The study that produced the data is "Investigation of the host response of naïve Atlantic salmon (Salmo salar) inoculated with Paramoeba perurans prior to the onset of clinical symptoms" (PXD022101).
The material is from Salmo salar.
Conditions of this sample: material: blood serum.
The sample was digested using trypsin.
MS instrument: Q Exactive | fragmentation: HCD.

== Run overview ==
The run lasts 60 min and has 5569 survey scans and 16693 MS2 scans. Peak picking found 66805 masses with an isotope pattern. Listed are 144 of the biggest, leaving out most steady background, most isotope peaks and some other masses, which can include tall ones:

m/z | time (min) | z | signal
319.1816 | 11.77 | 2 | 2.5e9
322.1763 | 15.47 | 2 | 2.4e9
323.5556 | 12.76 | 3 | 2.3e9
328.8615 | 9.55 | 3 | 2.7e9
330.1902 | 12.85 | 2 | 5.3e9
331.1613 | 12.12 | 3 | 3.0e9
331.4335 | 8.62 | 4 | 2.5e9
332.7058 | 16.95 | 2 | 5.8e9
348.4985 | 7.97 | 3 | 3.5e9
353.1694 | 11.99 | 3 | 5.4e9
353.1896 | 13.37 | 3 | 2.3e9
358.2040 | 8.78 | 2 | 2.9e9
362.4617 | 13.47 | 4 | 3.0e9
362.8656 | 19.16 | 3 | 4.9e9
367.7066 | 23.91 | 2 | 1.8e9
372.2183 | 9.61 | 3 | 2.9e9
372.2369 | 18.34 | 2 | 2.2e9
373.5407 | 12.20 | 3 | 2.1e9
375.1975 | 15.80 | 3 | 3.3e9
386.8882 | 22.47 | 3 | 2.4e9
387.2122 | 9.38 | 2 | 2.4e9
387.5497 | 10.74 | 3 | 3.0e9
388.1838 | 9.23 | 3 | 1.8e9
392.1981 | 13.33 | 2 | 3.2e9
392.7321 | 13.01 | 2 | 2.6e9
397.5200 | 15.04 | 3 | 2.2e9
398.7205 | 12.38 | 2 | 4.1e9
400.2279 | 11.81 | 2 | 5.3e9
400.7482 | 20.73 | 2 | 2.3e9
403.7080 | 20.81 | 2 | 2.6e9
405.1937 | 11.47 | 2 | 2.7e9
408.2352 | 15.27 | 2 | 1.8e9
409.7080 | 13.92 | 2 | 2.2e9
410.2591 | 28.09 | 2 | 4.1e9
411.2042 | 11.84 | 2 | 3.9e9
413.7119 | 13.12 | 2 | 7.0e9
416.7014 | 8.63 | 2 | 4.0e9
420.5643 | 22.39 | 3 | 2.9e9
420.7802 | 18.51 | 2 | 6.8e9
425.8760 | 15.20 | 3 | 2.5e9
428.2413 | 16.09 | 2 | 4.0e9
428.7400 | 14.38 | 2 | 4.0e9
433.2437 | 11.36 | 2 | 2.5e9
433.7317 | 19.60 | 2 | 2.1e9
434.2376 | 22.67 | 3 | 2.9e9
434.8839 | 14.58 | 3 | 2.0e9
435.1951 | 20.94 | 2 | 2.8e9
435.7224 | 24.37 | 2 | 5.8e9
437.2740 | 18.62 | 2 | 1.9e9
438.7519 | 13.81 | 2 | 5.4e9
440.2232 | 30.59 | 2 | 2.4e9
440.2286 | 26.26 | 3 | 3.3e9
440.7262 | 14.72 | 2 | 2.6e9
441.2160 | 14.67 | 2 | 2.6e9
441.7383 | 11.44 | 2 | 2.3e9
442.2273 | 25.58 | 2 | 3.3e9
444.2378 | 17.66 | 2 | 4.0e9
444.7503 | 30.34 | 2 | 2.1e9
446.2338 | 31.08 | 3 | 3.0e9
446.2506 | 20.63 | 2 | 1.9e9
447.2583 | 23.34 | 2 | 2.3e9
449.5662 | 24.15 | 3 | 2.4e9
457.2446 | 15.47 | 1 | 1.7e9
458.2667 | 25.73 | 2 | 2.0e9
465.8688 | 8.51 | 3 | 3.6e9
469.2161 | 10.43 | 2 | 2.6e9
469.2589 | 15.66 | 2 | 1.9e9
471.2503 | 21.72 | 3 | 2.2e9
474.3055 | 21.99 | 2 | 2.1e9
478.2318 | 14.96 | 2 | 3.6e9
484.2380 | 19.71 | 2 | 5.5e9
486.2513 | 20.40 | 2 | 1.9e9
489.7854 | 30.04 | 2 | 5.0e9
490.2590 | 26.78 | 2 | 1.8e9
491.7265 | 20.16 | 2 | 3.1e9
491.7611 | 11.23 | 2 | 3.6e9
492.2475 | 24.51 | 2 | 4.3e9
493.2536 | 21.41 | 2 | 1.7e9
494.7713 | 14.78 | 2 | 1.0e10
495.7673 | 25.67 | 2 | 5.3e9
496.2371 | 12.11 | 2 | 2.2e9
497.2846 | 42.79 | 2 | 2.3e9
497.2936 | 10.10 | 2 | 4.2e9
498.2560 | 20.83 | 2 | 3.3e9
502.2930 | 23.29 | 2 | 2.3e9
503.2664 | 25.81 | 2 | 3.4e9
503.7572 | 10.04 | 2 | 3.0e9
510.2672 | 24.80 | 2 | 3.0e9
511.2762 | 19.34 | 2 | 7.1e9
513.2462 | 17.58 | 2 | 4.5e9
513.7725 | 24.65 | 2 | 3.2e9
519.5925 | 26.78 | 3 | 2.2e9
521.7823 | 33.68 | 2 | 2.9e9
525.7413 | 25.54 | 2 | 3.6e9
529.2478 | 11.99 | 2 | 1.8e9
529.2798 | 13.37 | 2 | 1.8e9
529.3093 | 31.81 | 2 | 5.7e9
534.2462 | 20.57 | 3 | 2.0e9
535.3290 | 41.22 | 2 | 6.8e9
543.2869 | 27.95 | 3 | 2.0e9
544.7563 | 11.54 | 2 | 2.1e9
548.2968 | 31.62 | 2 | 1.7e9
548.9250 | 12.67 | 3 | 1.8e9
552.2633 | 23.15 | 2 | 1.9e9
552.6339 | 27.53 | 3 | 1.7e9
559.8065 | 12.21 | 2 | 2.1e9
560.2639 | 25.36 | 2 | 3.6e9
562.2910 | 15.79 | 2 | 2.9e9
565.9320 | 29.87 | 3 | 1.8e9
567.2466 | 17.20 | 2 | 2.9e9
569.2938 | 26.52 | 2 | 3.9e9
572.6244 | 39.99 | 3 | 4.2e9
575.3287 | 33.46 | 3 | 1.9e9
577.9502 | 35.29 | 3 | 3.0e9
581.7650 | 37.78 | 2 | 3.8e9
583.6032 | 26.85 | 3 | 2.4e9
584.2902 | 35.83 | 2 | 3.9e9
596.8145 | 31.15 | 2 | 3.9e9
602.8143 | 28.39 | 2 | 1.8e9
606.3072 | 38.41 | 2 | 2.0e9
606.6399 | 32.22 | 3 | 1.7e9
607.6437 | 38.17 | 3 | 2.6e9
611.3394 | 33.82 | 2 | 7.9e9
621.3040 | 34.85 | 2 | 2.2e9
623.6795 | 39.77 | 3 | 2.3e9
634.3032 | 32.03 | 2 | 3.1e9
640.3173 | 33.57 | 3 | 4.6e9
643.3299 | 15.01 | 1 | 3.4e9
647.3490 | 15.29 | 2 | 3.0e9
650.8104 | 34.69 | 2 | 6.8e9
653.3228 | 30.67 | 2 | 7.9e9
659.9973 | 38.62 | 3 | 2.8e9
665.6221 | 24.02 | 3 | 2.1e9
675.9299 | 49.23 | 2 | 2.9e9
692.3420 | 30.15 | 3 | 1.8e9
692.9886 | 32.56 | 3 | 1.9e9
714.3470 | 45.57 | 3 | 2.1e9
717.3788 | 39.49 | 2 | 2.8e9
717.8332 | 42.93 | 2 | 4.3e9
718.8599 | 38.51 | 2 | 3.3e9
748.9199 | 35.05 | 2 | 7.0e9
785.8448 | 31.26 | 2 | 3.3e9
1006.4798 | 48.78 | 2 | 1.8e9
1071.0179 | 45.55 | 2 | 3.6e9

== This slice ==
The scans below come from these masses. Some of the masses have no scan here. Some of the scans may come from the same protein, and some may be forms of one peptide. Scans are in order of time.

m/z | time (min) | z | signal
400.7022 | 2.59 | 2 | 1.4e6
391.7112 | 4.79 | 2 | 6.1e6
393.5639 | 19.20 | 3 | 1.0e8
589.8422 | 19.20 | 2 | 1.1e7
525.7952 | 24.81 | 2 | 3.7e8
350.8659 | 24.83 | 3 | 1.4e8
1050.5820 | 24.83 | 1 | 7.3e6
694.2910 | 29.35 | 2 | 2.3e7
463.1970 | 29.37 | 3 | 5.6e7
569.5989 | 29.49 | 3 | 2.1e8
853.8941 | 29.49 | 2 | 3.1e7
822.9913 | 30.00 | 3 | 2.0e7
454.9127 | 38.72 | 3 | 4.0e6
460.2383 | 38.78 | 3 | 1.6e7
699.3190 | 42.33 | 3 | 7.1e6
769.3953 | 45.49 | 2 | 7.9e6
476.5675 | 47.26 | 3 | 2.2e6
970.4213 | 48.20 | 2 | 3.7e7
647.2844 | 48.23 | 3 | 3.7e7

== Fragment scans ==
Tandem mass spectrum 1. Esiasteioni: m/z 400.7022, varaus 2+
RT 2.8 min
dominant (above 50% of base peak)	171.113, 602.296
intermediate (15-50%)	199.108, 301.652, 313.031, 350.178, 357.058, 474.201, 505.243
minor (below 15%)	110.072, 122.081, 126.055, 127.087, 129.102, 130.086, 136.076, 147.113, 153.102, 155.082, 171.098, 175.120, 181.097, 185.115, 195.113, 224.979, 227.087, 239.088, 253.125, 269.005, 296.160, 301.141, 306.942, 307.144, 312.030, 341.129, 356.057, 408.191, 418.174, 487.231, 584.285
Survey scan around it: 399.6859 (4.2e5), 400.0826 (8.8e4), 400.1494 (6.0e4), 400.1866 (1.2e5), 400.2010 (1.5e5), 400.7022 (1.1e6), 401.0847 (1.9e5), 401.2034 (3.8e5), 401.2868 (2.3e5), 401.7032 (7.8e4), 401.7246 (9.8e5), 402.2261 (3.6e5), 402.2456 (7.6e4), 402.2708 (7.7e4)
Suggested sequence: TPPPTC[Carbamidomethyl]K - very high
Peak labels: 602.296: y5+, 171.113: a2+, 301.652: y5++, 505.243: y4+, 350.178: y6++, 199.108: b2+, 129.102: y1-H2O+, 307.144: y2+, 253.125: y4++, 408.191: y3+, 181.097: b2-H2O+, 147.113: y1+, 584.285: y5-H2O+, 130.086: y1-NH3+, 487.231: y4-H2O+, 195.113: int. PP, 296.160: b3+

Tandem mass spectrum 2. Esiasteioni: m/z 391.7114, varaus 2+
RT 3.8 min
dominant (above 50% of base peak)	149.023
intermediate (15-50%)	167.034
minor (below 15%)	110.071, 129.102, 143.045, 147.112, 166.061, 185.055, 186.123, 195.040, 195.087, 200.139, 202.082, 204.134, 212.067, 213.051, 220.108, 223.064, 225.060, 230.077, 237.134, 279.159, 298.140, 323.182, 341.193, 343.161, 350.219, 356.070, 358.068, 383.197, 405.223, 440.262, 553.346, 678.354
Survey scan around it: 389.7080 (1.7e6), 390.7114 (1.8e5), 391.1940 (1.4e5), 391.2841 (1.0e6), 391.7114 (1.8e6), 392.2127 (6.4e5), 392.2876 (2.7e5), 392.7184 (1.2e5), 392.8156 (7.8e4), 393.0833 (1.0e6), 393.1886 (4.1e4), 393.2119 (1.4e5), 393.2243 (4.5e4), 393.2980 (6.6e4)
Suggested sequence: DNIVHGK - very high
Peak labels: 230.077: b2+, 341.193: y3+, 110.071: immonium H, 440.262: y4+, 204.134: y2+, 213.051: b2-NH3+, 553.346: y5+, 129.102: y1-H2O+, 212.067: b2-H2O+, 202.082: a2+, 323.182: y3-H2O+, 350.219: int. IVH, 343.161: b3+, 383.197: parent-NH3++, 147.112: y1+, 186.123: y2-H2O+

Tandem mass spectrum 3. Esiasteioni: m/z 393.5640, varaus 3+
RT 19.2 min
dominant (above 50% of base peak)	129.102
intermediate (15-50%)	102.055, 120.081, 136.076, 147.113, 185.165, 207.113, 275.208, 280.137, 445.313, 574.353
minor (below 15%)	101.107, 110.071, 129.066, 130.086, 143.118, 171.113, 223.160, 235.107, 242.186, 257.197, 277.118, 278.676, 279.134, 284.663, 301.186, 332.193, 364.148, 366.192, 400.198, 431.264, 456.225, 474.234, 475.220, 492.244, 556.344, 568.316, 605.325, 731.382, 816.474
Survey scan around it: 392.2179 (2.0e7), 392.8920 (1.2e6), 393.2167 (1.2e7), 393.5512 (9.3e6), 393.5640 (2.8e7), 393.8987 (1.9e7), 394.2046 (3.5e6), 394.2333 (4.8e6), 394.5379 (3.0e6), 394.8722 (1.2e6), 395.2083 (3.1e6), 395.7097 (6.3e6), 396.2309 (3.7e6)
Suggested sequence: KSFEIEGLKK - very high
Peak labels: 129.102: y1-H2O+, 102.055: immonium E, 445.313: y4+, 147.113: y1+, 275.208: y2+, 574.353: y5+, 120.081: immonium F, 492.244: b4+, 130.086: y1-NH3+, 278.676: y5-H2O++, 556.344: y5-H2O+, 475.220: b4-NH3+, 605.325: b5+, 816.474: y7+, 223.160: y4++, 474.234: b4-H2O+, 257.197: y2-H2O+, 364.148: int. SFE, 101.107: a1+

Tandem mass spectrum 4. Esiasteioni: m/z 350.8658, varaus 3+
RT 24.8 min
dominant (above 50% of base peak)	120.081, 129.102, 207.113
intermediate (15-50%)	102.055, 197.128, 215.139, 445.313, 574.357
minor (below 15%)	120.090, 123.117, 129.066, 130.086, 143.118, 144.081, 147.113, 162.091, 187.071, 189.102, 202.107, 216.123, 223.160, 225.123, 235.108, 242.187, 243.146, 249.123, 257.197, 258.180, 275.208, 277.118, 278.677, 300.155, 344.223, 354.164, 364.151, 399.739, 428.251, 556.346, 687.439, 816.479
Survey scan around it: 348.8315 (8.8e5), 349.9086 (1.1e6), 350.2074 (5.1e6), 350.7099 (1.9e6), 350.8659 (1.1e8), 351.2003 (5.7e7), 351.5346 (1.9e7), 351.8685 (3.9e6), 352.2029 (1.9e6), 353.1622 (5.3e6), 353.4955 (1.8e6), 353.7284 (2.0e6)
Relative to scan 3, the neutral mass is about 128.09 Da lighter. The peaks in common include scan 3's y1+, y2+, y4+, y4++, y5+ and y7+. Shifted by that mass: that scan's b4+ to 364.151 (b3+ here).
Suggested sequence: SFEIEGLKK - very high
Peak labels: 207.113: a2+, 120.081: immonium F, 129.102: y1-H2O+, 445.313: y4+, 102.055: immonium E, 574.357: y5+, 275.208: y2+, 399.739: y7-H2O++, 147.113: y1+, 249.123: int. FE-CO, 235.108: b2+, 556.346: y5-H2O+, 278.677: y5-H2O++, 130.086: y1-NH3+, 277.118: int. FE, 687.439: y6+, 300.155: int. IEG, 187.071: int. EG, 257.197: y2-H2O+, 428.251: int. EGLK, 816.479: y7+, 242.187: int. LK, 223.160: y4++, 364.151: b3+, 258.180: y2-NH3+, 344.223: y6++

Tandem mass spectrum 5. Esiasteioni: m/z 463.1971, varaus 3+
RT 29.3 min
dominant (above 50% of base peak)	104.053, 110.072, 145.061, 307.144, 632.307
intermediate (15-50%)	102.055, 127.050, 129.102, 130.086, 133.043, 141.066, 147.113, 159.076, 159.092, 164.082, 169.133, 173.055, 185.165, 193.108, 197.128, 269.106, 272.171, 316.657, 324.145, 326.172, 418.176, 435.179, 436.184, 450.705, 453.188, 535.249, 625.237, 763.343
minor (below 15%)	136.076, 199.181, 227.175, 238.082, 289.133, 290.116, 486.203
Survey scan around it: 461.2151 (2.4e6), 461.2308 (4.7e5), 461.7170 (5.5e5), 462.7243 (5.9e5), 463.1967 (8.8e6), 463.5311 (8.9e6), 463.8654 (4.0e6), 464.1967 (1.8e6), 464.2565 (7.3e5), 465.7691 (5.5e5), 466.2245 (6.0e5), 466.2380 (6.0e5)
Suggested sequence: N[Deamidated]GEWHMPVEC[Carbamidomethyl]K - very high
Peak labels: 632.307: y5+, 307.144: y2+, 110.072: immonium H, 145.061: a2+, 104.053: immonium M, 418.176: y3-H2O+, 159.092: immonium W, 129.102: y1-H2O+, 324.145: int. WH, 173.055: b2+, 436.184: y3+, 147.113: y1+, 102.055: immonium E, 130.086: y1-NH3+, 169.133: int. PV-CO, 763.343: y6+, 535.249: y4+, 316.657: y5++, 269.106: int. HM, 625.237: b5+, 450.705: y7++, 435.179: int. EWH-H2O, 453.188: int. EWH, 197.128: int. PV, 326.172: int. PVE, 133.043: immonium C(cam), 289.133: y2-H2O+, 486.203: int. PVEC[Carbamidomethyl], 290.116: y2-NH3+

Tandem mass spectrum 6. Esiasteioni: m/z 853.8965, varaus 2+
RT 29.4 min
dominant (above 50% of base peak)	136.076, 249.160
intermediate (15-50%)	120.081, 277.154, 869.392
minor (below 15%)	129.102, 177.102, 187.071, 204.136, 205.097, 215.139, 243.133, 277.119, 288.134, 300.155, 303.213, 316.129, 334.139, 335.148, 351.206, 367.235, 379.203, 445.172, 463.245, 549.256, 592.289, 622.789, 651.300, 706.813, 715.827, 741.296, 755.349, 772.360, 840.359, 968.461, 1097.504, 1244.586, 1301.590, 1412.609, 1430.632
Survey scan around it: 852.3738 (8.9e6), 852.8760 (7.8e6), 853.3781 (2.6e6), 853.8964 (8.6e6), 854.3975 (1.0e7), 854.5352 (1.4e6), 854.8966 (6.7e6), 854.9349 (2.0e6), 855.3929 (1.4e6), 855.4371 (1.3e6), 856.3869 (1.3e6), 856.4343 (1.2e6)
Suggested sequence: YIEGFEVNYEC[Carbamidomethyl]RK - very high
Peak labels: 249.160: a2+, 136.076: immonium Y, 277.154: b2+, 120.081: immonium F, 869.392: y6+, 1097.504: y8+, 968.461: y7+, 1301.590: y10+, 1430.632: y11+, 463.245: y3+, 334.139: int. EGF, 651.300: y10++, 592.289: y4+, 755.349: y5+, 277.119: int. FE, 715.827: y11++, 205.097: int. GF, 187.071: int. EG, 243.133: int. IE, 706.813: y11-H2O++, 177.102: int. GF-CO, 300.155: int. IEG, 303.213: y2+, 215.139: int. IE-CO, 316.129: int. EGF-H2O, 549.256: y8++, 129.102: y1-H2O+, 622.789: y9++, 772.360: y12++

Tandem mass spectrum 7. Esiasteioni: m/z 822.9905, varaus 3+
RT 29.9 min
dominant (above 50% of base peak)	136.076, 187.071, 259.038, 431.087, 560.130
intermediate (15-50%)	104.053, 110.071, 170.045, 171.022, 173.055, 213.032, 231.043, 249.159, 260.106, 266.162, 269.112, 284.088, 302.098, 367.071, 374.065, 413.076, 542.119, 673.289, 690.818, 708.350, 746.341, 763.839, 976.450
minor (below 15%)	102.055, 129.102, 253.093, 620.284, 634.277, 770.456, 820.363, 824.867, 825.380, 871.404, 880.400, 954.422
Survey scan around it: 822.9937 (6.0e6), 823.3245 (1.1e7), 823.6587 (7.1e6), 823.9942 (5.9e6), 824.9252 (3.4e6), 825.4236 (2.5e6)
Suggested sequence: C[Pyro-carbamidomethyl]DDGEMQYEDHKPIC[Carbamidomethyl]SHLYS - low
Peak labels: 187.071: int. GE, 136.076: immonium Y, 431.087: b4+, 560.130: b5+, 259.038: b2+, 110.071: immonium H, 374.065: b3+, 976.450: y8+, 302.098: int. DGE, 413.076: b4-H2O+, 269.112: y2+, 260.106: int. MQ, 104.053: immonium M, 542.119: b5-H2O+, 231.043: a2+, 284.088: int. DGE-H2O, 173.055: int. DG, 266.162: int. HK, 708.350: int. PIC[Carbamidomethyl]SHL, 954.422: y15++, 824.867: y13++, 253.093: int. DH, 102.055: immonium E

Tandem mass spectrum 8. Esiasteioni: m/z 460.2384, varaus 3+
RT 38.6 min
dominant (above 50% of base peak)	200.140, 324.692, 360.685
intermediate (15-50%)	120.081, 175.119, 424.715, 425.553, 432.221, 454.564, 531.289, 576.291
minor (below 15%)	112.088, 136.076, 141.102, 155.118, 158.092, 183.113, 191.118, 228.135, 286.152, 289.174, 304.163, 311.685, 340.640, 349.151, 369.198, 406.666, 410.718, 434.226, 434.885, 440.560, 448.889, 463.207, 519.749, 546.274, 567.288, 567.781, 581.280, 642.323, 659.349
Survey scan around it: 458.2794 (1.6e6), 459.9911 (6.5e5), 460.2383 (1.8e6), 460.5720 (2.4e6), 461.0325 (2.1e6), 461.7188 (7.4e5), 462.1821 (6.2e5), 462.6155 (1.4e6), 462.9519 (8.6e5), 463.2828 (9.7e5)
Suggested sequence: NILILDQVQER, carrying a calcium ion in place of two protons (+37.947 Da) at an undetermined site - high
Peak labels: 200.140: a2+, 175.119: y1+, 454.564: parent-NH3+++, 576.291: y9++, 432.221: y3+, 531.289: y4+, 286.152: y2-H2O+, 519.749: y8++, 228.135: b2+, 659.349: y5+, 567.781: y9-NH3++, 642.323: y5-NH3+, 406.666: y6++, 158.092: y1-NH3+, 567.288: y9-H2O++, 463.207: y7++, 112.088: immonium R-NH3, 304.163: y2+

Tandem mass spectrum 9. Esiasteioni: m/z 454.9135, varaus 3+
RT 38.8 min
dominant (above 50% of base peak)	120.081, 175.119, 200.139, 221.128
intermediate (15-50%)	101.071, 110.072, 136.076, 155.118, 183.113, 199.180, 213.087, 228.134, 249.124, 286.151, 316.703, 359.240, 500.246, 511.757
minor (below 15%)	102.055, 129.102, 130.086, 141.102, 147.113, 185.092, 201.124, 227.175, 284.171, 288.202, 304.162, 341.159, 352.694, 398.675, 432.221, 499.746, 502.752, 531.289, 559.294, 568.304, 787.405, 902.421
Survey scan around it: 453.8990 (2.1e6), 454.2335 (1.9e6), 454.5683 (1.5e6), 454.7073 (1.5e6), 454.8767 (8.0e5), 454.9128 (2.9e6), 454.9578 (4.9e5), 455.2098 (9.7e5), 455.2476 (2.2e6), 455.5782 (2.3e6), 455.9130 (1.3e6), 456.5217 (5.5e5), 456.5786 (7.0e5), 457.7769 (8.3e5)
Against scan 8, this peptide measures about 15.97 Da lighter. Shared peaks include scan 8's b2+, y1+, y2+, y3+ and y4+. Moved by the same mass, divided by the ion's charge: that scan's y6++ to 398.675, y8++ to 511.757, y9++ to 568.304.
Suggested sequence: NILILDQVQER and a sodium ion in place of a proton (+21.982 Da), position not fixed by the fragments - high
Peak labels: 200.139: a2+, 175.119: y1+, 286.151: y2-H2O+, 228.134: b2+, 101.071: immonium Q, 511.757: y8++, 568.304: y9++, 432.221: y3+, 531.289: y4+, 559.294: y9-H2O++, 304.162: y2+, 398.675: y6++, 102.055: immonium E, 502.752: y8-H2O++

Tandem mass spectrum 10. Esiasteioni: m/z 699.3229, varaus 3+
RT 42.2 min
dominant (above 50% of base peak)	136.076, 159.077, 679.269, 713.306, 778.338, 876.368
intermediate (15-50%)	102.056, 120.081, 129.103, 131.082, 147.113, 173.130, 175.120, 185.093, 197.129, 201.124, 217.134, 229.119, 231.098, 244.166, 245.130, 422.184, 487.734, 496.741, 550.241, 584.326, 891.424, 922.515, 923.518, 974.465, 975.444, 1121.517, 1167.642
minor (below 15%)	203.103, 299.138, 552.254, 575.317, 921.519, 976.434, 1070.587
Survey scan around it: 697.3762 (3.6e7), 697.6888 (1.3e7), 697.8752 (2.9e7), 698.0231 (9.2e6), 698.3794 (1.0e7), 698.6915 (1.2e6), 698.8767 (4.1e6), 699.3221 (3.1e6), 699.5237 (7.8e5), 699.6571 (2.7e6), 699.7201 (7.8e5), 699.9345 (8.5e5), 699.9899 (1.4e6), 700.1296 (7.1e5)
Suggested sequence: RDYEDVITEVYYQC[Carbamidomethyl]SR - high
Peak labels: 136.076: immonium Y, 778.338: b6+, 876.368: y6+, 679.269: b5+, 713.306: y5+, 550.241: y4+, 891.424: b7+, 975.444: y7+, 231.098: int. TE, 1121.517: b9+, 422.184: y3+, 201.124: int. EV-CO, 487.734: b8-H2O++, 102.056: immonium E, 974.465: b8-H2O+, 175.120: y1+, 496.741: b8++, 229.119: int. EV, 552.254: b9-H2O++, 203.103: int. TE-CO

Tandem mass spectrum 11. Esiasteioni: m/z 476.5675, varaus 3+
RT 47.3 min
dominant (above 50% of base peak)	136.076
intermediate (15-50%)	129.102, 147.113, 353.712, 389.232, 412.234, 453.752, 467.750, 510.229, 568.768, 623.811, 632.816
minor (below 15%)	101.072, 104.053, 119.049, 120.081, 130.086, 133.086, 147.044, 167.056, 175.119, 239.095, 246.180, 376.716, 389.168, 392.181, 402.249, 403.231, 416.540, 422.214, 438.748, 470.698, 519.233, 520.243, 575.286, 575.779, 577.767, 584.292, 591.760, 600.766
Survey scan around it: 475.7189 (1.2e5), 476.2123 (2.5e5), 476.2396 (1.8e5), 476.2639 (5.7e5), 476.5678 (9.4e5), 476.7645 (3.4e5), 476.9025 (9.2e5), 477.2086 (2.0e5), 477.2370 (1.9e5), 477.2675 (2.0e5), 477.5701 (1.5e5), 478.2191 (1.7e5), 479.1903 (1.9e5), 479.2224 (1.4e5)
Suggested sequence: YPWNIVEIEVK + a calcium ion in place of two protons (+37.947 Da) (site open) - low
Peak labels: 136.076: immonium Y, 632.816: y10++, 129.102: y1-H2O+, 623.811: y10-H2O++, 147.113: y1+, 130.086: y1-NH3+, 584.292: y9++, 422.214: y10+++, 575.779: y9-NH3++, 246.180: y2+, 575.286: y9-H2O++

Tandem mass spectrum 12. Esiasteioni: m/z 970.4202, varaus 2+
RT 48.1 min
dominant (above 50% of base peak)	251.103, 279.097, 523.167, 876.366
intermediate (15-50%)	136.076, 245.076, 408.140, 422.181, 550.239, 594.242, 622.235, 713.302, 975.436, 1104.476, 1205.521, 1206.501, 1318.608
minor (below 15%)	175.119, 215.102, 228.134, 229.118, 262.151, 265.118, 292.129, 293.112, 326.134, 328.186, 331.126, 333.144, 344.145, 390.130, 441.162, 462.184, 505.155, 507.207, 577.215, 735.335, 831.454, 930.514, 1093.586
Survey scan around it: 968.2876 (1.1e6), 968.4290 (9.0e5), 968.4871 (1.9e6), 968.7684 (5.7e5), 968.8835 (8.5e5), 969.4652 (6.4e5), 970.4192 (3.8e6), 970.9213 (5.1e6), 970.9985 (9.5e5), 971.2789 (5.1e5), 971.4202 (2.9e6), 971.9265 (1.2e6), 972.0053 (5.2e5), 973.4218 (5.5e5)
Relative to scan 10, the neutral mass is about 156.12 Da lighter. The peaks in common include scan 10's y1+, y3+, y4+, y5+, y6+ and y7+.
Suggested sequence: DYEDVITEVYYQC[Carbamidomethyl]SR - very high
Peak labels: 251.103: a2+, 279.097: b2+, 523.167: b4+, 876.366: y6+, 1205.521: y9+, 136.076: immonium Y, 975.436: y7+, 408.140: b3+, 713.302: y5+, 1318.608: y10+, 622.235: b5+, 550.239: y4+, 422.181: y3+, 1104.476: y8+, 594.242: a5+, 245.076: int. ED, 293.112: int. YE, 175.119: y1+, 262.151: y2+, 344.145: int. EDV, 505.155: b4-H2O+, 292.129: int. YQ, 215.102: int. DV, 390.130: b3-H2O+, 229.118: int. EV, 326.134: int. EDV-H2O, 507.207: int. YEDV, 328.186: int. DVI, 265.118: int. YE-CO
Likely co-fragmented peptide: SGGEYQLIYVLNQDTIK (2+, m/z 971.00): 331.126: b4+, 735.335: b7+, 831.454: y7+, 1093.586: y9+

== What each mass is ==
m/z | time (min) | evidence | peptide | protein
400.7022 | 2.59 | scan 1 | TPPPTC[Carbamidomethyl]K | Complement factor H (A0ABM3CBC1)
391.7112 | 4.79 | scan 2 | DNIVHGK | Complement factor H (A0ABM3CBC1)
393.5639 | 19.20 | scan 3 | KSFEIEGLKK | Complement factor H (A0ABM3CBC1)
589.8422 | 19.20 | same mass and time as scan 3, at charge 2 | KSFEIEGLKK | Complement factor H (A0ABM3CBC1)
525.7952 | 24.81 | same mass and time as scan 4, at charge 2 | SFEIEGLKK | Complement factor H (A0ABM3CBC1)
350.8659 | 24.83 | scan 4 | SFEIEGLKK | Complement factor H (A0ABM3CBC1)
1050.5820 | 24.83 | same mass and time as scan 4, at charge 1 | SFEIEGLKK | Complement factor H (A0ABM3CBC1)
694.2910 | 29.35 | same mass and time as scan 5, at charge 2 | N[Deamidated]GEWHMPVEC[Carbamidomethyl]K | Complement factor H (A0ABM3CBC1)
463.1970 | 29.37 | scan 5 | N[Deamidated]GEWHMPVEC[Carbamidomethyl]K | Complement factor H (A0ABM3CBC1)
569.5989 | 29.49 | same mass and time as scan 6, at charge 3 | YIEGFEVNYEC[Carbamidomethyl]RK | Complement factor H (A0ABM3CBC1)
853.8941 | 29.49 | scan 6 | YIEGFEVNYEC[Carbamidomethyl]RK | Complement factor H (A0ABM3CBC1)
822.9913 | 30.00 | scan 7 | C[Pyro-carbamidomethyl]DDGEMQYEDHKPIC[Carbamidomethyl]SHLYS (only a guess) | Complement factor H (A0ABM3CBC1), if the peptide is right
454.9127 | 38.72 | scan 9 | NILILDQVQER with a sodium ion in place of a proton (+21.982 Da) (unlocalised) | Complement factor H (A0ABM3CBC1)
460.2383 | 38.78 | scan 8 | NILILDQVQER with a calcium ion in place of two protons (+37.947 Da); the site is not settled | Complement factor H (A0ABM3CBC1)
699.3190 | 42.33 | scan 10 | RDYEDVITEVYYQC[Carbamidomethyl]SR | Complement factor H (A0ABM3CBC1)
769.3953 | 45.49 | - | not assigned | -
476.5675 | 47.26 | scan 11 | YPWNIVEIEVK with a calcium ion in place of two protons (+37.947 Da) (unlocalised) (only a guess) | Complement factor H (A0ABM3CBC1), if the peptide is right
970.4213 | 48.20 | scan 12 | DYEDVITEVYYQC[Carbamidomethyl]SR | Complement factor H (A0ABM3CBC1)
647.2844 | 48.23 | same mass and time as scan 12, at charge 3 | DYEDVITEVYYQC[Carbamidomethyl]SR | Complement factor H (A0ABM3CBC1)

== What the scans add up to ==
- Scans 1, 2, 3, 4, 5, 6, 8, 9, 10 and 12: 9 peptides of Complement factor H (LOC106595673, A0ABM3CBC1). These scans cover residues 599-620, 630-636, 648-658, 684-694, 713-728 and 773-779 of its 825 residues. Scans 7 and 11 may belong here too.